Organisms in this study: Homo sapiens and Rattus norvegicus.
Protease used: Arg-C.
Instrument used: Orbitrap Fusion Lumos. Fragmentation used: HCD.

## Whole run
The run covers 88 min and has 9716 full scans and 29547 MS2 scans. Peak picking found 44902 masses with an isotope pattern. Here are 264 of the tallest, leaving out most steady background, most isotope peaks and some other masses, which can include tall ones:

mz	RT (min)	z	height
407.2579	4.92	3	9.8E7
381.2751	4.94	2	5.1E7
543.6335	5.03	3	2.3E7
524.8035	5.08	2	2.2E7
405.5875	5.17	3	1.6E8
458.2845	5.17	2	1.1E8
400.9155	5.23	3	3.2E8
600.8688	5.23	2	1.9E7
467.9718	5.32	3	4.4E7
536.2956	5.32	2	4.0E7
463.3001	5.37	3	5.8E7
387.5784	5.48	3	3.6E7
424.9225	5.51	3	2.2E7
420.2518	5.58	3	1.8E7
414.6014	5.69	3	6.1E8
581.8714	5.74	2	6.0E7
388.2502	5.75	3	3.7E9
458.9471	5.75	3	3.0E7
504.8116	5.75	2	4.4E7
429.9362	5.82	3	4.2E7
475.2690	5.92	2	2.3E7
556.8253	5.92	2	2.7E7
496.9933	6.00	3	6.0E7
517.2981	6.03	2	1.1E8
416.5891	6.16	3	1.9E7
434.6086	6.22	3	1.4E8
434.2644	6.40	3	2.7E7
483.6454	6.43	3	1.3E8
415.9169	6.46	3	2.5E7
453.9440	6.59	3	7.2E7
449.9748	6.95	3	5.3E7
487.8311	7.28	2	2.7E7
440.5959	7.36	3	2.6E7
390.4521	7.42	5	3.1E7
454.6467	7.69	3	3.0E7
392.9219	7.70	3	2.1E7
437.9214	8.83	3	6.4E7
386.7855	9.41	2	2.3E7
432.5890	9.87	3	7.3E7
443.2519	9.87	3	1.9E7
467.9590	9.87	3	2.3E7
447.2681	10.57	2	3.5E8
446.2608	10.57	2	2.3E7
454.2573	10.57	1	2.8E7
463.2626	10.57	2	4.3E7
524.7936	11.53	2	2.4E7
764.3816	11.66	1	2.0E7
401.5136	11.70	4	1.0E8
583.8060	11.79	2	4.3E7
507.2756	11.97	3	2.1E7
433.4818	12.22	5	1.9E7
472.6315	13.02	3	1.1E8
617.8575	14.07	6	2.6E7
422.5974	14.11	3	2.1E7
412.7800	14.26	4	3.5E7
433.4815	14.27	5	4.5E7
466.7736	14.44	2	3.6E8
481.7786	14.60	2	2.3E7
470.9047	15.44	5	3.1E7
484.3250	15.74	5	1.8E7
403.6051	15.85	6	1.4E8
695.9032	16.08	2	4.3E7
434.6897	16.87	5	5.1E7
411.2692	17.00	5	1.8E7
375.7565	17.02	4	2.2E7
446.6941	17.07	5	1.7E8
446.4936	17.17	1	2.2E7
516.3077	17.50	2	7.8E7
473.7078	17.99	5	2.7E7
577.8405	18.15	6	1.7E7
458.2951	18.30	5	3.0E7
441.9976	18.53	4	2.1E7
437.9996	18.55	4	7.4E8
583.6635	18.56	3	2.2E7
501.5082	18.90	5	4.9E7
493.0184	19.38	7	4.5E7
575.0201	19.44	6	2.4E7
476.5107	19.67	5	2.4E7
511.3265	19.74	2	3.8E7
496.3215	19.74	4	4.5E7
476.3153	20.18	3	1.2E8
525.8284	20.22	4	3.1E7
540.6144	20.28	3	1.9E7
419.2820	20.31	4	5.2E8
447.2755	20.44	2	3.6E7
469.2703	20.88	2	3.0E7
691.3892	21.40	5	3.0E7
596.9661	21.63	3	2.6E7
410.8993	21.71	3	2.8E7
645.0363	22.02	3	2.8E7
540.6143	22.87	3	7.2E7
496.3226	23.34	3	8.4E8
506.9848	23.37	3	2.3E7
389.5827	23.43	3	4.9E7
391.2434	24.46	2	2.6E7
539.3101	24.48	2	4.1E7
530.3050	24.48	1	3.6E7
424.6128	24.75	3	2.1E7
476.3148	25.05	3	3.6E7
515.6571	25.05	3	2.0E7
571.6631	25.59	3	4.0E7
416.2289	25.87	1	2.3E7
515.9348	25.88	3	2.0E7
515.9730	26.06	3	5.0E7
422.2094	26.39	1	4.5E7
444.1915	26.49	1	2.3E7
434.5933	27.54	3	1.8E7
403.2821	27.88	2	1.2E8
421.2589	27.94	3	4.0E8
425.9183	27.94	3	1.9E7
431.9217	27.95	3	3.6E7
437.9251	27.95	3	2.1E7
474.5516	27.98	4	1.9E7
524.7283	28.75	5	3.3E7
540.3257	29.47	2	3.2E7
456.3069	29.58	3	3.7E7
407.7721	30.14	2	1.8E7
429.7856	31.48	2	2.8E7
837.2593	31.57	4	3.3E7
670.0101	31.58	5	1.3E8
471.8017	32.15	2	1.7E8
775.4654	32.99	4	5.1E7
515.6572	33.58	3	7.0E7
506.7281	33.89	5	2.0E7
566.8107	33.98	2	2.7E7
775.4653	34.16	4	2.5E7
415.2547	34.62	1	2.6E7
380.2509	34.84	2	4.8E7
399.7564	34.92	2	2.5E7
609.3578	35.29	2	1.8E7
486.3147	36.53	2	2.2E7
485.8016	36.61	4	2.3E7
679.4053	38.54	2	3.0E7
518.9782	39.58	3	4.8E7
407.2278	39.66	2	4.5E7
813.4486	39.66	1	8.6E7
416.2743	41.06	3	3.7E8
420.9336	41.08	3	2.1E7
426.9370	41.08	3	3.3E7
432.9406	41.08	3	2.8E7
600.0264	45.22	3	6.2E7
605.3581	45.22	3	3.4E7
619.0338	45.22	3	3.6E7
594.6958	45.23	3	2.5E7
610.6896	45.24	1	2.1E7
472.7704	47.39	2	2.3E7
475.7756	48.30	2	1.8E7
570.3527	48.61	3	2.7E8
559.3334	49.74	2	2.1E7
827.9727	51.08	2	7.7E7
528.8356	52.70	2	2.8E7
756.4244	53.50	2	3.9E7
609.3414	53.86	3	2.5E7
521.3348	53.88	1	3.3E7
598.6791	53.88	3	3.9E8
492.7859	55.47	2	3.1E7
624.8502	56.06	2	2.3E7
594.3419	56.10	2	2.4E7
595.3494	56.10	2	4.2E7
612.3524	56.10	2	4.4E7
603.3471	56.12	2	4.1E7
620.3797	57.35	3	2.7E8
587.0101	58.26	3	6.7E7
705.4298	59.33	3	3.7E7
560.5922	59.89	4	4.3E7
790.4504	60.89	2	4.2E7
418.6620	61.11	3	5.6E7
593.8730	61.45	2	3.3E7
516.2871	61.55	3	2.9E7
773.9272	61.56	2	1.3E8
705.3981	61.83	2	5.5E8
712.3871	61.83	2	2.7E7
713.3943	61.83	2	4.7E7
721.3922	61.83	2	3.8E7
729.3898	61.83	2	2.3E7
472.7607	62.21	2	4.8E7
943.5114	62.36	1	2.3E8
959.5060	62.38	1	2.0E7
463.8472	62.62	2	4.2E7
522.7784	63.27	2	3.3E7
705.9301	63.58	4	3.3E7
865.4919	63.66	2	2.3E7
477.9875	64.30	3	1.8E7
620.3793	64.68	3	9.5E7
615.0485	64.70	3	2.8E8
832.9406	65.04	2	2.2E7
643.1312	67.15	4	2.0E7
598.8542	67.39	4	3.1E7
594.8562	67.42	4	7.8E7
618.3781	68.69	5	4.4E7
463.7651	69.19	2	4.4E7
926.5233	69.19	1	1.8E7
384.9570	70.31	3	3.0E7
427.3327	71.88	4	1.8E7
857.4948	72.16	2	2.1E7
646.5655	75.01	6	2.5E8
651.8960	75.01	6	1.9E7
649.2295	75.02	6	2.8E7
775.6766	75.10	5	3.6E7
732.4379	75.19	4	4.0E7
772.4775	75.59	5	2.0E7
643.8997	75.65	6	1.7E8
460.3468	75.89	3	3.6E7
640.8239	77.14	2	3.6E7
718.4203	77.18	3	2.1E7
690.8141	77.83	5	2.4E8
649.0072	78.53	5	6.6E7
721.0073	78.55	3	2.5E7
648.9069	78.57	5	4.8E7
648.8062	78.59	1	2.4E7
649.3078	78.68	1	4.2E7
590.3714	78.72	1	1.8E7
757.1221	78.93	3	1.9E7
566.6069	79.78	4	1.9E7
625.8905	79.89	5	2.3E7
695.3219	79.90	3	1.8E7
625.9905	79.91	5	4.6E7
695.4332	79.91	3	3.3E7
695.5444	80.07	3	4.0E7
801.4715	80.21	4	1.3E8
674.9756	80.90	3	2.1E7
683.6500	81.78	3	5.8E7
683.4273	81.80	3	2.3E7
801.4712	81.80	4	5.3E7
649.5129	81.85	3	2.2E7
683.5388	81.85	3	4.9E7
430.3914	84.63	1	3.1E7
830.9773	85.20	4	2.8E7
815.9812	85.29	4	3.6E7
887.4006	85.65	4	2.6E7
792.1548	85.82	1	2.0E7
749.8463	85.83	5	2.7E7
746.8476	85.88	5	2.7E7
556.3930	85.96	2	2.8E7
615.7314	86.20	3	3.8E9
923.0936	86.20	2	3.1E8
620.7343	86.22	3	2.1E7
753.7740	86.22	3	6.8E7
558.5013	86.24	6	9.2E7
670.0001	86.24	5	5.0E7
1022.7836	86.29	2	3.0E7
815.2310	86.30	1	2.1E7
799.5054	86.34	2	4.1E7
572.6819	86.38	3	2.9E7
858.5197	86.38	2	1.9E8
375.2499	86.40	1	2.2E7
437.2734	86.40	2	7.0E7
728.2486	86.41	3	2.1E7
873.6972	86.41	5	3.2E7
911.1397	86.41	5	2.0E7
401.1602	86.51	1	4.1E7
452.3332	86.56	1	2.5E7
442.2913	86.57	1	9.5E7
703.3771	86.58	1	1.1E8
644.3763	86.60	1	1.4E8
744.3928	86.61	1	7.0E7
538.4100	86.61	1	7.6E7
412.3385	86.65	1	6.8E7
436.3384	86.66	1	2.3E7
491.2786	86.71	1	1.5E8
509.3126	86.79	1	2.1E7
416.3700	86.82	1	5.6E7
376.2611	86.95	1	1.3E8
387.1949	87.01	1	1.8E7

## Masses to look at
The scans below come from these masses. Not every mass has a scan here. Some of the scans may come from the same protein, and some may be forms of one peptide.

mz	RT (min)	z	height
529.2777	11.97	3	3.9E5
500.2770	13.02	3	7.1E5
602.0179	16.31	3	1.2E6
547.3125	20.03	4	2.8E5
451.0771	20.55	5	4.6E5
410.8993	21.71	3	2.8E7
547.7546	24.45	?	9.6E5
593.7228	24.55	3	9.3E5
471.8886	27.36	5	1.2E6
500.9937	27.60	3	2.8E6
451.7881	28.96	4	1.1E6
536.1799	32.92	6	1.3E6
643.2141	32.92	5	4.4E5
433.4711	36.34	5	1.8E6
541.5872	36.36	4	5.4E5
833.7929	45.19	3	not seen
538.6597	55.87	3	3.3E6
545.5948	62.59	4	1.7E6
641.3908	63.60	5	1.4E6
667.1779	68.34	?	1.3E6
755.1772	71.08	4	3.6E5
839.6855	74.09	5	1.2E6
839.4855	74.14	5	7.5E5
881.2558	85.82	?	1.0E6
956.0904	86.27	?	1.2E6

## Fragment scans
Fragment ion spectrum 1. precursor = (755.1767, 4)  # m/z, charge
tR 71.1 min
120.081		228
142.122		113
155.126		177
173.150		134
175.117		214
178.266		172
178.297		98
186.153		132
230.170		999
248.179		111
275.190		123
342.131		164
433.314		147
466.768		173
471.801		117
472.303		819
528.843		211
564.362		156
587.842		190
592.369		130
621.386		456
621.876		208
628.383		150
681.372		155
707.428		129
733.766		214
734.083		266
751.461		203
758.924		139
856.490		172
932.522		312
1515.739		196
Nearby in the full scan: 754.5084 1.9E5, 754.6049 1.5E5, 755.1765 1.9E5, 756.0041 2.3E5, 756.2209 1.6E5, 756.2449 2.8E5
Labelled peaks: 175.117: y1 +R; 932.522: y6; 466.768: y6(2+); 472.303: b4(2+); 528.843: b5(2+) +L; 564.362: b6(2+) +A; 621.386: b8(2+) +GG; 751.461: b10(2+) +IF; 342.131: internal PED; 120.081: imm(F); 230.170: whole tag
What it could be:
1. [+229.1629]-K[+229.1629]LQDLAGGIFPEDEIPEK[+229.1629]ACR as its M+1 isotope (90%)
From: Ribosomal RNA processing protein 1 homolog A (RRP1, P56182, Homo sapiens)

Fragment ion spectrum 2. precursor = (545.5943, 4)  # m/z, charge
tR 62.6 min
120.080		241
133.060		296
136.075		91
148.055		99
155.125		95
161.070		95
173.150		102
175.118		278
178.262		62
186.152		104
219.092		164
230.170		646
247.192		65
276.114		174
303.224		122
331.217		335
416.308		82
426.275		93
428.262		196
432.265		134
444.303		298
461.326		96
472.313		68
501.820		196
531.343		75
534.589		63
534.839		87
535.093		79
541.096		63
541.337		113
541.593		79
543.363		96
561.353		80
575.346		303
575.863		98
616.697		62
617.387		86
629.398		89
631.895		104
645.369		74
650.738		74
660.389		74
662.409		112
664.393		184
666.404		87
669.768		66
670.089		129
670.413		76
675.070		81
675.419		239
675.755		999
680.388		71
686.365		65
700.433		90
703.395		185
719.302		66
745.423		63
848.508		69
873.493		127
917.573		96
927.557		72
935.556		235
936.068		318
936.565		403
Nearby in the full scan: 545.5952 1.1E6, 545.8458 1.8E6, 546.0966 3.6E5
Labelled peaks: 175.118: y1 +R; 917.573: y6; 331.217: b1 +[TMT6plex]-T; 432.265: b2 +T; 645.369: b4 +VN; 501.820: b5(2+) +K[TMT6plex]; 575.346: b6(2+) +F; 631.895: b7(2+) +L; 675.419: b8(2+) +S; 629.398: y3-NH3; 700.433: y4-NH3; 666.404: b8-H2O(2+); 303.224: a1; 541.096: precursor-H2O(4+); 541.337: precursor-NH3(4+); 120.080: imm(F); 230.170: whole tag; 541.593: precursor-NH3(4+)+i
What it could be:
1. [TMT6plex]-TTVNK[TMT6plex]FLSLANK[TMT6plex]R (99%)
From: U3 small nucleolar RNA-associated protein NOL7 (NOL7, Q9UMY1, Homo sapiens)

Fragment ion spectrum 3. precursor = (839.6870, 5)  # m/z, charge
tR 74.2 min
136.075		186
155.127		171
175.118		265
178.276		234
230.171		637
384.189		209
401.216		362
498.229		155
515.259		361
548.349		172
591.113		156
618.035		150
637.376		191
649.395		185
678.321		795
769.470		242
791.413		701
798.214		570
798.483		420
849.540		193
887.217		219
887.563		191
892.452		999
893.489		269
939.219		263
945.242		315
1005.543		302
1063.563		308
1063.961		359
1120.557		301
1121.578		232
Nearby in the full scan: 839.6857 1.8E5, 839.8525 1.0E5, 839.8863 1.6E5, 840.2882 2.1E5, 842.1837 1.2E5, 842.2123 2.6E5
Labelled peaks: 175.118: y1 +R; 401.216: y3 +PE; 515.259: y4 +N; 678.321: y5 +Y; 791.413: y6 +L; 892.452: y7 +T; 1005.543: y8 +L; 1120.557: y9 +D; 548.349: b8(3+); 384.189: y3-NH3; 498.229: y4-NH3; 136.075: imm(Y); 230.171: whole tag
What it could be:
1. [TMT6plex]-NLK[TMT6plex]K[TMT6plex]VEQDTETK[TMT6plex]ITISSLQDLTLYNPER as its M+1 isotope (85%)
2. something else (15%)
From: Insulin-like growth factor 2 mRNA-binding protein 1 (IGF2BP1, Q9NZI8, Homo sapiens)

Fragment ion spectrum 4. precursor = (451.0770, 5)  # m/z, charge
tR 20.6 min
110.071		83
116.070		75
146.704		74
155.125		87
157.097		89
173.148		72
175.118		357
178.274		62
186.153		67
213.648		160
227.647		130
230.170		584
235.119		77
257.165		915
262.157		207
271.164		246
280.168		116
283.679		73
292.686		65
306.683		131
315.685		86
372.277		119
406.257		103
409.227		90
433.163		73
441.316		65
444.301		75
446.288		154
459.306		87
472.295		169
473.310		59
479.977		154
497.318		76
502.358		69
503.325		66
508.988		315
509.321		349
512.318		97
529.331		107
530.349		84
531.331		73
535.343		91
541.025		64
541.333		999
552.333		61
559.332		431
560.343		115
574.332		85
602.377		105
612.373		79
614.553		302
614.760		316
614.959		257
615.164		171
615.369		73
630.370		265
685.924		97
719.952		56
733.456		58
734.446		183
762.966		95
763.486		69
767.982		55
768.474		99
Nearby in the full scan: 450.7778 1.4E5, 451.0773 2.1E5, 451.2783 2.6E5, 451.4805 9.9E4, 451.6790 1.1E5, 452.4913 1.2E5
Labelled peaks: none made
What it could be: not identified

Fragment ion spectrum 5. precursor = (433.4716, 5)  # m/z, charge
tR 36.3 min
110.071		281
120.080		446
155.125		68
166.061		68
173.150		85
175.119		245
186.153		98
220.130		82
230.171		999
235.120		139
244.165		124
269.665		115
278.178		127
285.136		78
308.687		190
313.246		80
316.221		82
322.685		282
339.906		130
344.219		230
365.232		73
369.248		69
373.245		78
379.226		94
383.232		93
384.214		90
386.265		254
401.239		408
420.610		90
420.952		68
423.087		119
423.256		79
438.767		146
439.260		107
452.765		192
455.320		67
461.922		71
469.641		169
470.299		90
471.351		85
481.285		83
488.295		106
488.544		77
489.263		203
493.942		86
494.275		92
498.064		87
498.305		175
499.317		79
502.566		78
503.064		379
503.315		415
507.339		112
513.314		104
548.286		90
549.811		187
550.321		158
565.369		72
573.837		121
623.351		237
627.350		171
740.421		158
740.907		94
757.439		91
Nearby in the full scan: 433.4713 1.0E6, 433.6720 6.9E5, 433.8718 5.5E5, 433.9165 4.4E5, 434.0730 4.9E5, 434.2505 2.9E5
Labelled peaks: 175.119: y1 +R; 339.906: y4(3+) +QK[TMT6plex]K[TMT6plex]; 420.610: y6(3+) +IE; 469.641: y7(3+) +F; 507.339: y8(3+) +L; 386.265: b1 +[TMT6plex]-R; 322.685: b3(2+) +EE; 757.439: b4 +L; 379.226: b4(2+); 452.765: b5(2+) +F; 573.837: b7(2+) +IE; 565.369: y5-NH3(2+); 740.421: b4-NH3; 120.080: imm(F); 230.171: whole tag
What it could be:
1. [TMT6plex]-REELFIEQK[TMT6plex]K[TMT6plex]R (98%)
From: U3 small nucleolar RNA-associated protein NOL7 (NOL7, Q9UMY1, Homo sapiens)

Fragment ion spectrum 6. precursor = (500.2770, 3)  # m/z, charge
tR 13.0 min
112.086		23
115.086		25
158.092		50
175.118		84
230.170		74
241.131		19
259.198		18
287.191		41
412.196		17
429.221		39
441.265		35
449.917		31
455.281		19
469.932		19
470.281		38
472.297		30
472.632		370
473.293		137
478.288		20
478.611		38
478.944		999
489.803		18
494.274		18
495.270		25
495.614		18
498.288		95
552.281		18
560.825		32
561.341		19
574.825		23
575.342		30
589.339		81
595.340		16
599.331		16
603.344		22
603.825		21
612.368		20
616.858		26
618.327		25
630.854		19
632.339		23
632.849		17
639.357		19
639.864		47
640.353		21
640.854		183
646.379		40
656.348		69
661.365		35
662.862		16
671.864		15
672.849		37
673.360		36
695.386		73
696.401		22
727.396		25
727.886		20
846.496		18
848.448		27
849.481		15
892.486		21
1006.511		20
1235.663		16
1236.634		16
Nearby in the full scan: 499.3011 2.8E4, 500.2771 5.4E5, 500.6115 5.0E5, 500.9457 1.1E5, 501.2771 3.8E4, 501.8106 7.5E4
Labelled peaks: 175.118: y1 +R; 287.191: b1 +[TMT6plex]-G; 441.265: b3 +PG; 498.288: b4 +G; 595.340: b5 +P; 560.825: b11(2+); 589.339: b12(2+) +G; 158.092: y1-NH3; 429.221: y5-CH4SO; 656.348: y8-CH4SO; 259.198: a1; 478.944: precursor-CH4SO(3+); 494.274: precursor-H2O(3+); 112.086: imm(R-NH3); 230.170: whole tag
What it could be:
1. [TMT6plex]-GPGGPR[Dimethyl]GGLGGGM[Oxidation]R (35%)
2. something else (65%)
From: Ras GTPase-activating protein-binding protein 1 (G3BP1, Q13283, Homo sapiens), if the peptide is right

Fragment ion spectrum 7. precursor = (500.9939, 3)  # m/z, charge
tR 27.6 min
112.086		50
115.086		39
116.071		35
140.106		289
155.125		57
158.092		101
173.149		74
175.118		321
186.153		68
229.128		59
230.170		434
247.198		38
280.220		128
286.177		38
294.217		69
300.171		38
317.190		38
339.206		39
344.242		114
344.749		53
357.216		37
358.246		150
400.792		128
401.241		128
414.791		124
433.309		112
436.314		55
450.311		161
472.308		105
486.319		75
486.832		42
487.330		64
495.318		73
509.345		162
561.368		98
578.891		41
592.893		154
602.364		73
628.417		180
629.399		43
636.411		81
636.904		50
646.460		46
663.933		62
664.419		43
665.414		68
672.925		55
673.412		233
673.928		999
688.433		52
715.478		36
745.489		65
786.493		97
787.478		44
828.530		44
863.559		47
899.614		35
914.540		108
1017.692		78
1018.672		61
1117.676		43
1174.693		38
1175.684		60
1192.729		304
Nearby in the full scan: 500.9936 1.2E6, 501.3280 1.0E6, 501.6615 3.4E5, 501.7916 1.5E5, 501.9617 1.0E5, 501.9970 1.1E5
Labelled peaks: 175.118: y1 +R; 602.364: y5; 673.412: y6 +A; 786.493: y7 +L; 914.540: y8 +Q; 294.217: b1(2+) +[TMT6plex]-K[TMT6plex]; 715.478: b2 +Q; 358.246: b2(2+); 414.791: b3(2+) +L; 899.614: b4 +A; 450.311: b4(2+); 663.933: b8(2+); 158.092: y1-NH3; 495.318: precursor-NH3(3+); 112.086: imm(R-NH3); 230.170: whole tag
What it could be:
1. [TMT6plex]-K[TMT6plex]QLAVNLTR (98%)
From: Methyltransferase-like protein 25B (METTL25B, Q96FB5, Homo sapiens)

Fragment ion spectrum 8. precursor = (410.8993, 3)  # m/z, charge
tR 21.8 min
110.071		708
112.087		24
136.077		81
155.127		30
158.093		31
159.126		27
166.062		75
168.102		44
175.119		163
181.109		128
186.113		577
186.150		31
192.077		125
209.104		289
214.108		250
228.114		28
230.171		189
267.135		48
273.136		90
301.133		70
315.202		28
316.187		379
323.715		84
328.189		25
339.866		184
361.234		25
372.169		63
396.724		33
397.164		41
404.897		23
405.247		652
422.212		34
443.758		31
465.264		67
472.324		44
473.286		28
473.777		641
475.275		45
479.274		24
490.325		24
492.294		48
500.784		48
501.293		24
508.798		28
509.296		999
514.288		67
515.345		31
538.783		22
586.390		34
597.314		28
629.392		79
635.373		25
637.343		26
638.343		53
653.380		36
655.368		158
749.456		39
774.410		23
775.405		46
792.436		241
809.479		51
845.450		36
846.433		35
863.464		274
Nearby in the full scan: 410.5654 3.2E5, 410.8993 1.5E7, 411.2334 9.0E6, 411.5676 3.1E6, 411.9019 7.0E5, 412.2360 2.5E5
Labelled peaks: none made
What it could be: unknown

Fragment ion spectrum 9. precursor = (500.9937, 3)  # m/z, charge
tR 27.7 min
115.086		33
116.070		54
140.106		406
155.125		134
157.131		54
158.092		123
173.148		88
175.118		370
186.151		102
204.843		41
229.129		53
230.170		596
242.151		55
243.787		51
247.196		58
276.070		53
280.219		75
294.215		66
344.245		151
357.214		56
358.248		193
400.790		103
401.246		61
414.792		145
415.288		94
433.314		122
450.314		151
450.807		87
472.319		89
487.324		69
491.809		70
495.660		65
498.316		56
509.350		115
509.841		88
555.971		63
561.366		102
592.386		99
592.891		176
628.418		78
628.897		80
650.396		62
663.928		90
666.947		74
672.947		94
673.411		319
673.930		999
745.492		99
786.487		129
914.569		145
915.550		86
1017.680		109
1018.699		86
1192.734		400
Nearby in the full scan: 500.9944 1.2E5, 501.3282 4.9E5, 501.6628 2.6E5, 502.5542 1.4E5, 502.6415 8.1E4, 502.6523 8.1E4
The same precursor as scan 7 and at about the same time. Recurring here: that scan's b1(2+), b2(2+), b3(2+), b4(2+), b8(2+), y1, y6 and y7.
Labelled peaks: 175.118: y1 +R; 673.411: y6; 786.487: y7 +L; 294.215: b1(2+) +[TMT6plex]-K[TMT6plex]; 358.248: b2(2+) +Q; 414.792: b3(2+) +L; 450.314: b4(2+) +A; 663.928: b8(2+); 158.092: y1-NH3; 230.170: whole tag
What it could be:
1. [TMT6plex]-K[TMT6plex]QLAVNLTR (85%)
2. [TMT6plex]-K[TMT6plex]QLSVAQLR (10%)
From: Methyltransferase-like protein 25B (METTL25B, Q96FB5, Homo sapiens)

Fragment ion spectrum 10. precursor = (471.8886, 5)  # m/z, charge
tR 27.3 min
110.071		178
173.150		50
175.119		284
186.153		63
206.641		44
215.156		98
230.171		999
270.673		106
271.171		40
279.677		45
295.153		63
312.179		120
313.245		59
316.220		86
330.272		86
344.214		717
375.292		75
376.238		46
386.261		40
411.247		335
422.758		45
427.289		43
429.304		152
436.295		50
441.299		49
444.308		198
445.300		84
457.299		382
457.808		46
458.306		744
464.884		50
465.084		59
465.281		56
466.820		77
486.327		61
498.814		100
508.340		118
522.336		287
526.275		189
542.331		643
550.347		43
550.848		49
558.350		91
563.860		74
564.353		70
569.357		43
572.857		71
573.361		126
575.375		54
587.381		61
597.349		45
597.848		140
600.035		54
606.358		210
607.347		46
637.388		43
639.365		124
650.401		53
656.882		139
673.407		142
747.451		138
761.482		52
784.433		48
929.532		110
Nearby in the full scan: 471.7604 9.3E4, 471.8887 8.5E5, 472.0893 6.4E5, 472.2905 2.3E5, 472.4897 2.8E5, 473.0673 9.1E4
Labelled peaks: 175.119: y1 +R; 312.179: y2 +H; 411.247: y3 +V; 526.275: y4 +D; 639.365: y5 +I; 498.814: y6(2+) +K[TMT6plex]; 542.331: y7(2+) +S; 606.358: y8(2+) +Q; 656.882: y9(2+) +T; 600.035: y11(3+) +K[TMT6plex]Q; 344.214: b1 +[TMT6plex]-N; 457.299: b2 +I; 558.350: b3 +T; 458.306: b4(2+) +K[TMT6plex]; 522.336: b5(2+) +Q; 572.857: b6(2+) +T; 295.153: y2-NH3; 597.349: y8-H2O(2+); 597.848: y8-NH3(2+); 563.860: b6-H2O(2+); 316.220: a1; 429.304: a2; 427.289: internal SK[TMT6plex]-H2O; 445.300: internal SK[TMT6plex]; 486.327: internal K[TMT6plex]Q; 573.361: internal QSK[TMT6plex]; 673.407: internal SK[TMT6plex]ID; 110.071: imm(H); 230.171: whole tag
What it could be:
1. [TMT6plex]-NITK[TMT6plex]QTQSK[TMT6plex]IDVHR (99%)
From: Insulin-like growth factor 2 mRNA-binding protein 1 (IGF2BP1, Q9NZI8, Homo sapiens) (or a close relative)

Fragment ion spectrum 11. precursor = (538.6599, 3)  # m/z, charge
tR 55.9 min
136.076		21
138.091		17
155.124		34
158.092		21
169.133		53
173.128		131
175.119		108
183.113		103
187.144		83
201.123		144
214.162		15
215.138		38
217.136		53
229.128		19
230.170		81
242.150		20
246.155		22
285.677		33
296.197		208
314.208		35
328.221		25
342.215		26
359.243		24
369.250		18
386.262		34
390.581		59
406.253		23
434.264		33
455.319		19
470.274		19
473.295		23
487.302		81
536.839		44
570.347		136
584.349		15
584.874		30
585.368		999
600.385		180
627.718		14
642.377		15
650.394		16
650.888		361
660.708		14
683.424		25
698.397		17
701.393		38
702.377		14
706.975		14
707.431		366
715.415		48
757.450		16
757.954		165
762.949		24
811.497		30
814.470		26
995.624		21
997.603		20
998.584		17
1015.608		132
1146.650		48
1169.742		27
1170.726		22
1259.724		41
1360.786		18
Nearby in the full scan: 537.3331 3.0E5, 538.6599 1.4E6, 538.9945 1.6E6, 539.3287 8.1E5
Labelled peaks: none made
What it could be: no reliable match

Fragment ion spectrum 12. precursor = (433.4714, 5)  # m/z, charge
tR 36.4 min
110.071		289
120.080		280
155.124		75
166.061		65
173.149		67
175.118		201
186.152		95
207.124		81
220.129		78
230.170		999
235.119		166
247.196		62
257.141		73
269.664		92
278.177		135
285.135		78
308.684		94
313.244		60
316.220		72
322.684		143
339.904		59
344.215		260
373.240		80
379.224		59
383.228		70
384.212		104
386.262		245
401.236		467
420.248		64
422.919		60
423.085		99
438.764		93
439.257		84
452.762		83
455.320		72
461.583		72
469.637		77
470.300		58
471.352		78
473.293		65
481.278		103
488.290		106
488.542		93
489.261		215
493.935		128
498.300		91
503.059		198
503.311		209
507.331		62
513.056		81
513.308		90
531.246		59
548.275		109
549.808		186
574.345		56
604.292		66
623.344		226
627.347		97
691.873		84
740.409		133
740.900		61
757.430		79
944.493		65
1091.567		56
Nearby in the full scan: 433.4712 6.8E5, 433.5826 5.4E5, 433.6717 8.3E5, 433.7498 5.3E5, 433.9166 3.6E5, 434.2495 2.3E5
Same precursor as scan 5 and at about the same time. Recurring here: that scan's b3(2+), b4(2+), b5(2+), y1, y4(3+), y7(3+) and y8(3+).
Labelled peaks: 175.118: y1 +R; 339.904: y4(3+) +QK[TMT6plex]K[TMT6plex]; 469.637: y7(3+) +FIE; 507.331: y8(3+) +L; 322.684: b3(2+) +[TMT6plex]-REE; 379.224: b4(2+) +L; 452.762: b5(2+) +F; 740.409: b4-NH3; 120.080: imm(F); 230.170: whole tag
What it could be:
1. [TMT6plex]-REELFIEQK[TMT6plex]K[TMT6plex]R (90%)
From: U3 small nucleolar RNA-associated protein NOL7 (NOL7, Q9UMY1, Homo sapiens)

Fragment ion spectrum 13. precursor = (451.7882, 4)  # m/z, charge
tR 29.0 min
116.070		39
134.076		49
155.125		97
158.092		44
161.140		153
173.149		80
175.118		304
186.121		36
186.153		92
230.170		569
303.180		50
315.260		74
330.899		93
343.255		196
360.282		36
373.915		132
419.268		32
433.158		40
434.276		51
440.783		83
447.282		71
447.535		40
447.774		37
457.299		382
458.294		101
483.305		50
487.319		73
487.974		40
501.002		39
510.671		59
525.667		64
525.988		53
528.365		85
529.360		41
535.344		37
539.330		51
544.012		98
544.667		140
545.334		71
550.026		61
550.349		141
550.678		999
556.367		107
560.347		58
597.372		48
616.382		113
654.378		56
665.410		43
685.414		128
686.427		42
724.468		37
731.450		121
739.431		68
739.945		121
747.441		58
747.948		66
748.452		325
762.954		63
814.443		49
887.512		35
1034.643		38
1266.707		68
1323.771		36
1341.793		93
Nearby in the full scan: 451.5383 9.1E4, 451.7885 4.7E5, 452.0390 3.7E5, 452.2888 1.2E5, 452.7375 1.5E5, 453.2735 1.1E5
Labelled peaks: 175.118: y1 +R; 330.899: y4(3+) +K[TMT6plex]K[TMT6plex]T; 373.915: y5(3+) +E; 731.450: y8(2+) +NVE; 487.974: y8(3+); 343.255: b1 +[TMT6plex]-L; 457.299: b2 +N; 556.367: b3 +V; 685.414: b4 +E; 814.443: b5 +E; 544.012: b8(3+) +K[TMT6plex]K[TMT6plex]T; 158.092: y1-NH3; 616.382: y6-NH3(2+); 665.410: y7-H2O(2+); 539.330: b3-NH3; 315.260: a1; 528.365: a3; 447.282: precursor-H2O(4+); 447.535: precursor-NH3(4+); 230.170: whole tag
What it could be:
1. [TMT6plex]-LNVEEK[TMT6plex]K[TMT6plex]TR (98%)
From: Ras GTPase-activating protein-binding protein 1 (G3BP1, Q13283, Homo sapiens) (or a close relative)

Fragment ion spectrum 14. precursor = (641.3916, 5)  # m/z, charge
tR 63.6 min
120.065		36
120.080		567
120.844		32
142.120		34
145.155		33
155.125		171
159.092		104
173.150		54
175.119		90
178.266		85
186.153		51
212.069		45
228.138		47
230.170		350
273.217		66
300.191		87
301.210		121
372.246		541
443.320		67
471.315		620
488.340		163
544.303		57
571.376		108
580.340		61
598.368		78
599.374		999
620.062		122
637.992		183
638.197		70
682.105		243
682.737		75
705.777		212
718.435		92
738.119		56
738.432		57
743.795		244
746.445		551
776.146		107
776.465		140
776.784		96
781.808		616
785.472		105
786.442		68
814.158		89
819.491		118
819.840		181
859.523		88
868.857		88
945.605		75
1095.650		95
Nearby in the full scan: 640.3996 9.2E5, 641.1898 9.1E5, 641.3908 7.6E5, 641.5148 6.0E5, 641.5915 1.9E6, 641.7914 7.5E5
Labelled peaks: 175.119: y1 +R; 620.062: y10(3+); 682.105: y11(3+) +W; 705.777: y12(3+) +A; 743.795: y13(3+) +N; 781.808: y14(3+) +N; 819.491: y15(3+) +L; 301.210: b1 +[TMT6plex]-A; 372.246: b2 +A; 471.315: b3 +V; 599.374: b4 +Q; 746.445: b5 +F; 859.523: b6 +L; 273.217: a1; 443.320: a3; 571.376: a4; 228.138: internal VQ; 120.080: imm(F); 159.092: imm(W); 230.170: whole tag
What it could be:
1. [TMT6plex]-AAVQFLNNAWGIQK[TMT6plex]K[TMT6plex]QNAK[TMT6plex]R as its M+1 isotope (98%)
From: U3 small nucleolar RNA-associated protein NOL7 (NOL7, Q9UMY1, Homo sapiens)

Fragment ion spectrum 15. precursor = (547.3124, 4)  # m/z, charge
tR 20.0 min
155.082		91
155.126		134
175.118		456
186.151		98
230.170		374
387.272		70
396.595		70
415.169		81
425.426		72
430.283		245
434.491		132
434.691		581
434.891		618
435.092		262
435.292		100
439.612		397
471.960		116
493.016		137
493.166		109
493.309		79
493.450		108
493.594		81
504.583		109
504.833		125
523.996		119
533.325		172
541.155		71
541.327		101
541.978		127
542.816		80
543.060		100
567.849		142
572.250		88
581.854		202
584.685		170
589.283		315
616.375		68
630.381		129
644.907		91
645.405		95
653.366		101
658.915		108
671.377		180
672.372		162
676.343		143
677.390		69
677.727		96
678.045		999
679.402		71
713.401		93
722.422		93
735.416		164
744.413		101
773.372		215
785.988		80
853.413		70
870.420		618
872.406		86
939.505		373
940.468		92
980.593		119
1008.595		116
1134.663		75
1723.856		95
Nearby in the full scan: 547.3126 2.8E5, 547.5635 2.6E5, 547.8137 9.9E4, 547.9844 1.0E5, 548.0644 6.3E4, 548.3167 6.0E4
Labelled peaks: 175.118: y1 +R; 589.283: y5; 773.372: y7 +PS; 870.420: y8 +P; 396.595: b5(3+); 658.915: b6(2+) +E; 439.612: b6(3+); 471.960: b7(3+) +P; 533.325: b9(3+) +PS; 584.685: b11(3+) +PG; 671.377: b13(3+) +ME; 572.250: y5-NH3; 542.816: precursor-H2O(4+); 543.060: precursor-NH3(4+); 415.169: internal PGME; 230.170: whole tag
What it could be:
1. [TMT6plex]-GK[TMT6plex]GEK[TMT6plex]EPPSPGMER (90%)
From: Ribosomal RNA processing protein 1 homolog A (RRP1, P56182, Homo sapiens)

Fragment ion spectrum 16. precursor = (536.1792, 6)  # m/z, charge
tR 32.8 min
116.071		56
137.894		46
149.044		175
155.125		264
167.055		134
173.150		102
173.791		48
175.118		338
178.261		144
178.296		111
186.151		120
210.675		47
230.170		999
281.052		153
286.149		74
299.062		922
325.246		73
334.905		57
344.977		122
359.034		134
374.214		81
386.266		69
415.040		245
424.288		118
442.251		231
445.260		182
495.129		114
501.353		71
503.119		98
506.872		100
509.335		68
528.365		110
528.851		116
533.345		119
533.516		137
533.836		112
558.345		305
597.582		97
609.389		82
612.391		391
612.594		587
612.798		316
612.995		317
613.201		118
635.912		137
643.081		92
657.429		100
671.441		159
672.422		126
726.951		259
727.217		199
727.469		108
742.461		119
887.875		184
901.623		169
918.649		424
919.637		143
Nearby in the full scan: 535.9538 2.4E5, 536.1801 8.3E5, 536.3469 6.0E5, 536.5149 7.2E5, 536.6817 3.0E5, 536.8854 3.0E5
Labelled peaks: 175.118: y1 +R; 374.214: y3 +AQ; 445.260: y4 +A; 558.345: y5 +L; 742.461: y7 +AI; 501.353: b3(2+) +[TMT6plex]-K[TMT6plex]K[TMT6plex]G; 424.288: b6(3+) +PTA; 671.441: b7(2+) +A; 286.149: y2-NH3; 726.951: b8-NH3(2+); 533.345: precursor-NH3(6+); 230.170: whole tag; 533.516: precursor-NH3(6+)+i
What it could be:
1. [TMT6plex]-K[TMT6plex]K[TMT6plex]GPTAAQAK[TMT6plex]SK[TMT6plex]QAILAAQR (90%)
From: Endothelial differentiation-related factor 1 (EDF1, O60869, Homo sapiens)

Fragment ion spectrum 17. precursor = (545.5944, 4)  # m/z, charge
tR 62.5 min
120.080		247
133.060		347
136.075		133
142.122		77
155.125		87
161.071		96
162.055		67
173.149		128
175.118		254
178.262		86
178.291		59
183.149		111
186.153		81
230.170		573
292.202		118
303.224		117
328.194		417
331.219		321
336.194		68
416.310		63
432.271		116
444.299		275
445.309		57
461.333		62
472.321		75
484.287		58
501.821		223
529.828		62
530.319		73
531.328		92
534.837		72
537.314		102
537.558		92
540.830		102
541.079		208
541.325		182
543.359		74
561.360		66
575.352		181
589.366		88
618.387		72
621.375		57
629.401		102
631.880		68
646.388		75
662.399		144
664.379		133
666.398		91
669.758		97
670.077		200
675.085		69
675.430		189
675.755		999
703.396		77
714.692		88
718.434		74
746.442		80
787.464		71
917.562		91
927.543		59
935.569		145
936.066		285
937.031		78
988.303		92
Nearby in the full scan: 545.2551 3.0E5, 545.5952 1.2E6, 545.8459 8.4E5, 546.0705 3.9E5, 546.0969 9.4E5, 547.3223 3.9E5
The same precursor as scan 2 and at about the same time. Recurring here: that scan's b1, b2, b5(2+), b6(2+), y1 and y6.
Labelled peaks: 175.118: y1 +R; 917.562: y6; 589.366: y8(2+) +FL; 331.219: b1 +[TMT6plex]-T; 432.271: b2 +T; 531.328: b3 +V; 501.821: b5(2+) +NK[TMT6plex]; 575.352: b6(2+) +F; 629.401: y3-NH3; 666.398: b8-H2O(2+); 303.224: a1; 120.080: imm(F); 230.170: whole tag
What it could be:
1. [TMT6plex]-TTVNK[TMT6plex]FLSLANK[TMT6plex]R (98%)
From: U3 small nucleolar RNA-associated protein NOL7 (NOL7, Q9UMY1, Homo sapiens)

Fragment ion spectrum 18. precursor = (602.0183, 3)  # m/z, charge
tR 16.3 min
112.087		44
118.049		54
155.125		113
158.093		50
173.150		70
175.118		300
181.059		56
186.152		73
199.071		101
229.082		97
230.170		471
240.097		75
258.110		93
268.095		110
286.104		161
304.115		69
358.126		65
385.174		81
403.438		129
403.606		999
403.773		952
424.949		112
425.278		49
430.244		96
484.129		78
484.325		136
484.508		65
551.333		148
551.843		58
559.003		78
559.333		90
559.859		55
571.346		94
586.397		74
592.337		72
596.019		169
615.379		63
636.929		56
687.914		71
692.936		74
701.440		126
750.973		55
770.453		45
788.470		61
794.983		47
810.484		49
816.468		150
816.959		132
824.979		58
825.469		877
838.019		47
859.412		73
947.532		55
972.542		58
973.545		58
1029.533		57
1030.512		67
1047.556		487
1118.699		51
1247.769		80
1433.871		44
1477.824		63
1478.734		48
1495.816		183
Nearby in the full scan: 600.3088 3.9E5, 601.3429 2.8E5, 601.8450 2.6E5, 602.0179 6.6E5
Labelled peaks: 175.118: y1 +R; 430.244: y4 +GPT; 701.440: y8(2+); 750.973: y9(2+) +V; 838.019: y11(2+) +SS; 559.003: y11(3+); 304.115: b3 +[Acetyl]-SSS; 687.914: b8(2+); 158.093: y1-NH3; 692.936: y8-NH3(2+); 199.071: b2-H2O; 286.104: b3-H2O; 385.174: b4-H2O; 596.019: precursor-H2O(3+); 112.087: imm(R-NH3); 230.170: whole tag; 559.333: y11(3+)+i
What it could be:
1. [Acetyl]-SSSVEQK[TMT6plex]K[TMT6plex]GPTR (90%)
From: PHD finger protein 6 (PHF6, Q8IWS0, Homo sapiens)

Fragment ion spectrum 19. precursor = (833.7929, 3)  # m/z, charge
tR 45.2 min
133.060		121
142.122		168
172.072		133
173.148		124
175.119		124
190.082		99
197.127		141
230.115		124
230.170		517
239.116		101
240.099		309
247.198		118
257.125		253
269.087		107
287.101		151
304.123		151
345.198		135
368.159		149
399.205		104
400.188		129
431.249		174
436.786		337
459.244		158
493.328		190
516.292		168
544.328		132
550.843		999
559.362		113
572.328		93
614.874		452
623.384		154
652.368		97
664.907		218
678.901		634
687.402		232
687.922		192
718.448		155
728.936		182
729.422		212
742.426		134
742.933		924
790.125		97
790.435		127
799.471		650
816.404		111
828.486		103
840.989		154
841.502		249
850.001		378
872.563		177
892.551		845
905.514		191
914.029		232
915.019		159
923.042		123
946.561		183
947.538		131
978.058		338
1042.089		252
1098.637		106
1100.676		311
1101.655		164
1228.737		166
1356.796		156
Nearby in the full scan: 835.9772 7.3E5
Labelled peaks: 133.060: y1 +N; 190.082: y2 +G; 304.123: y3 +N; 872.563: b4; 436.786: b4(2+); 493.328: b5(2+) +I; 1100.676: b6 +D; 550.843: b6(2+); 1228.737: b7 +Q; 614.874: b7(2+); 1356.796: b8 +Q; 678.901: b8(2+); 742.933: b9(2+) +Q; 799.471: b10(2+) +L; 850.001: b11(2+) +T; 914.029: b12(2+) +Q; 978.058: b13(2+) +Q; 1042.089: b14(2+) +Q; 1098.637: b15(2+) +L; 172.072: y2-H2O; 287.101: y3-NH3; 400.188: y4-NH3; 840.989: b11-H2O(2+); 905.514: b12-NH3(2+); 230.115: internal TQ; 257.125: internal QQ; 230.170: whole tag
What it could be:
1. [TMT6plex]-GK[TMT6plex]VEIDQQQLTQQQLNGN (99%)
From: PHD finger protein 6 (PHF6, Q8IWS0, Homo sapiens)

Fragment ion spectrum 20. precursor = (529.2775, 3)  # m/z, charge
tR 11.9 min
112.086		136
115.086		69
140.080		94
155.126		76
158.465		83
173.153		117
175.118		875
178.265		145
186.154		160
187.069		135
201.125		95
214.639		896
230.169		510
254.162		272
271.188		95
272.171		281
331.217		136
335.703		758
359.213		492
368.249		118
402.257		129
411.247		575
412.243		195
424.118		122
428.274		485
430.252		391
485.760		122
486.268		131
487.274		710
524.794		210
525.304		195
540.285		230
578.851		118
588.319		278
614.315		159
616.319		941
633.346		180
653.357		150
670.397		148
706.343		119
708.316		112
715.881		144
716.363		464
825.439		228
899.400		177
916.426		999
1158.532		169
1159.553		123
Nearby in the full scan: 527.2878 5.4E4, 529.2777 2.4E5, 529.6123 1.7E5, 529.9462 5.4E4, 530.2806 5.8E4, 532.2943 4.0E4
Labelled peaks: 175.118: y1 +R; 331.217: y2 +R; 428.274: y3 +P; 214.639: y3(2+); 670.397: y5 +IE; 335.703: y5(2+); 485.760: y8(2+) +QGD; 614.315: y11(2+) +AGE; 359.213: b1 +[TMT6plex]-E; 430.252: b2 +A; 487.274: b3 +G; 616.319: b4 +E; 916.426: b7 +QGD; 1158.532: b9 +IE; 706.343: b11(2+) +PR; 411.247: y3-NH3; 540.285: y4-NH3; 412.243: b2-H2O; 899.400: b7-NH3; 402.257: a2; 588.319: a4; 254.162: internal PR; 112.086: imm(R-NH3); 230.169: whole tag
What it could be:
1. [TMT6plex]-EAGEQGDIEPRR (99%)
From: Ras GTPase-activating protein-binding protein 1 (G3BP1, Q13283, Homo sapiens)

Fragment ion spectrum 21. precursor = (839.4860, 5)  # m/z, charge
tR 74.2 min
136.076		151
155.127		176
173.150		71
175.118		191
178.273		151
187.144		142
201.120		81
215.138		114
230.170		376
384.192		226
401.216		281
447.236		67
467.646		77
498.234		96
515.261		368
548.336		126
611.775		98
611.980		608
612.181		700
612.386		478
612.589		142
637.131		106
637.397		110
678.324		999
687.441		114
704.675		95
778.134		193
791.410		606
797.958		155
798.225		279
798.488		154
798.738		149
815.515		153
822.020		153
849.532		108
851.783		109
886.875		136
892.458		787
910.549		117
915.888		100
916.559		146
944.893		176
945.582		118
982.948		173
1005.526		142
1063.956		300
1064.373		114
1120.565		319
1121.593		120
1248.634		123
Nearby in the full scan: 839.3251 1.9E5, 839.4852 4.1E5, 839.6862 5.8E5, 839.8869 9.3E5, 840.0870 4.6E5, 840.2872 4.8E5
Labelled peaks: 175.118: y1 +R; 401.216: y3 +PE; 515.261: y4 +N; 678.324: y5 +Y; 791.410: y6 +L; 892.458: y7 +T; 1005.526: y8 +L; 1120.565: y9 +D; 1248.634: y10 +Q; 822.020: b8(2+); 548.336: b8(3+); 815.515: b13(3+); 886.875: b15(3+) +TI; 915.888: b16(3+) +S; 944.893: b17(3+) +S; 384.192: y3-NH3; 498.234: y4-NH3; 187.144: internal IT-CO; 215.138: internal IT; 136.076: imm(Y); 230.170: whole tag
What it could be:
1. [TMT6plex]-NLK[TMT6plex]K[TMT6plex]VEQDTETK[TMT6plex]ITISSLQDLTLYNPER (99%)
From: Insulin-like growth factor 2 mRNA-binding protein 1 (IGF2BP1, Q9NZI8, Homo sapiens)

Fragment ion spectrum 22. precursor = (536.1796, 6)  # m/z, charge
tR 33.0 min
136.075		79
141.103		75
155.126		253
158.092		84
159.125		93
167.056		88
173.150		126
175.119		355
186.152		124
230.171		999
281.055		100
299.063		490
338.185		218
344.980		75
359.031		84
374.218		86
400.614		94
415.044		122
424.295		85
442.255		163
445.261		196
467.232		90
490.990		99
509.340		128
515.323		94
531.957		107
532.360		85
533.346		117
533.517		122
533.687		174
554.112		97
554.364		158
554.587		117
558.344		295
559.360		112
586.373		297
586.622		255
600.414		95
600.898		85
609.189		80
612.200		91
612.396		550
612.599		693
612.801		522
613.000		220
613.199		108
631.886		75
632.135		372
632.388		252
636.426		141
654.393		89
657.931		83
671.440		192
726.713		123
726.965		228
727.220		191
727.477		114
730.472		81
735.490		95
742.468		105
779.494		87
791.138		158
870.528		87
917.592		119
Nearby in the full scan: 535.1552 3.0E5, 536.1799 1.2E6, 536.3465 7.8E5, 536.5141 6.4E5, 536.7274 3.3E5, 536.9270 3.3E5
The same precursor as scan 16 and at about the same time. The peaks in common include scan 16's b6(3+), b7(2+), y1, y3, y4, y5 and y7.
Labelled peaks: 175.119: y1 +R; 374.218: y3 +AQ; 445.261: y4 +A; 558.344: y5 +L; 742.468: y7 +AI; 870.528: y8 +Q; 600.414: b5(2+); 400.614: b5(3+); 424.295: b6(3+) +A; 671.440: b7(2+) +A; 735.490: b8(2+) +Q; 158.092: y1-NH3; 654.393: y6-NH3; 726.965: b8-NH3(2+); 533.346: precursor-NH3(6+); 230.171: whole tag; 533.517: precursor-NH3(6+)+i; 533.687: precursor-NH3(6+)+2i
What it could be:
1. [TMT6plex]-K[TMT6plex]K[TMT6plex]GPTAAQAK[TMT6plex]SK[TMT6plex]QAILAAQR (90%)
From: Endothelial differentiation-related factor 1 (EDF1, O60869, Homo sapiens)

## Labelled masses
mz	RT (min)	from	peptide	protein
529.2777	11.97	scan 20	[TMT6plex]-EAGEQGDIEPRR	G3BP1
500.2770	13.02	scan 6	[TMT6plex]-GPGGPR[Dimethyl]GGLGGGM[Oxidation]R (only a guess)	G3BP1, if the peptide is right
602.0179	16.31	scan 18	[Acetyl]-SSSVEQK[TMT6plex]K[TMT6plex]GPTR	PHF6
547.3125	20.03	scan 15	[TMT6plex]-GK[TMT6plex]GEK[TMT6plex]EPPSPGMER	RRP1
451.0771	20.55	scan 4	unlabelled	-
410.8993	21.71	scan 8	unlabelled	-
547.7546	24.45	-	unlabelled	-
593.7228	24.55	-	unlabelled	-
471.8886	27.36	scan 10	[TMT6plex]-NITK[TMT6plex]QTQSK[TMT6plex]IDVHR	IGF2BP1 (or a close relative)
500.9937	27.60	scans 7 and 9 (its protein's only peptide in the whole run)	[TMT6plex]-K[TMT6plex]QLAVNLTR	METTL25B (rests on one peptide)
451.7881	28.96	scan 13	[TMT6plex]-LNVEEK[TMT6plex]K[TMT6plex]TR	G3BP1 (or a close relative)
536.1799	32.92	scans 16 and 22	[TMT6plex]-K[TMT6plex]K[TMT6plex]GPTAAQAK[TMT6plex]SK[TMT6plex]QAILAAQR	EDF1
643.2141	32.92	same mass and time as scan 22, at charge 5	[TMT6plex]-K[TMT6plex]K[TMT6plex]GPTAAQAK[TMT6plex]SK[TMT6plex]QAILAAQR	EDF1
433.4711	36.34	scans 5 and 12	[TMT6plex]-REELFIEQK[TMT6plex]K[TMT6plex]R	NOL7
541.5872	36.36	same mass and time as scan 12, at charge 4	[TMT6plex]-REELFIEQK[TMT6plex]K[TMT6plex]R	NOL7
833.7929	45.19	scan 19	[TMT6plex]-GK[TMT6plex]VEIDQQQLTQQQLNGN	PHF6
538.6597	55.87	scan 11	unlabelled	-
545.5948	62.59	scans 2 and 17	[TMT6plex]-TTVNK[TMT6plex]FLSLANK[TMT6plex]R	NOL7
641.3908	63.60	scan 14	[TMT6plex]-AAVQFLNNAWGIQK[TMT6plex]K[TMT6plex]QNAK[TMT6plex]R as its M+1 isotope	NOL7
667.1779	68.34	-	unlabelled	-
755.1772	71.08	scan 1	[+229.1629]-K[+229.1629]LQDLAGGIFPEDEIPEK[+229.1629]ACR as its M+1 isotope	RRP1
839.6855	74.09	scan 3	[TMT6plex]-NLK[TMT6plex]K[TMT6plex]VEQDTETK[TMT6plex]ITISSLQDLTLYNPER as its M+1 isotope	IGF2BP1
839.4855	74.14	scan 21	[TMT6plex]-NLK[TMT6plex]K[TMT6plex]VEQDTETK[TMT6plex]ITISSLQDLTLYNPER	IGF2BP1
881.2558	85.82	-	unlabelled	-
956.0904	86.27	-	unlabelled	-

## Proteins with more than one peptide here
- Scans 1 and 15: 2 peptides of Ribosomal RNA processing protein 1 homolog A (RRP1, P56182, Homo sapiens). These scans cover residues 330-350 and 375-388 of its 461 residues.
- Scans 2, 5, 12, 14 and 17: 3 peptides of U3 small nucleolar RNA-associated protein NOL7 (NOL7, Q9UMY1, Homo sapiens). These scans cover residues 101-111, 206-218 and 224-243 of its 257 residues.
- Scans 3, 10 and 21: 2 peptides of Insulin-like growth factor 2 mRNA-binding protein 1 (IGF2BP1, Q9NZI8, Homo sapiens). These scans cover residues 220-233 and 298-325 of its 577 residues. 1 of the peptides could also come from a close relative.
- Scans 13 and 20: 2 peptides of Ras GTPase-activating protein-binding protein 1 (G3BP1, Q13283, Homo sapiens). These scans cover residues 321-332 and 408-416 of its 466 residues. 1 of the peptides could also come from a close relative. Scan 6 may belong here too.
- Scans 18 and 19: 2 peptides of PHD finger protein 6 (PHF6, Q8IWS0, Homo sapiens). These scans cover residues 2-13 and 348-365 of its 365 residues.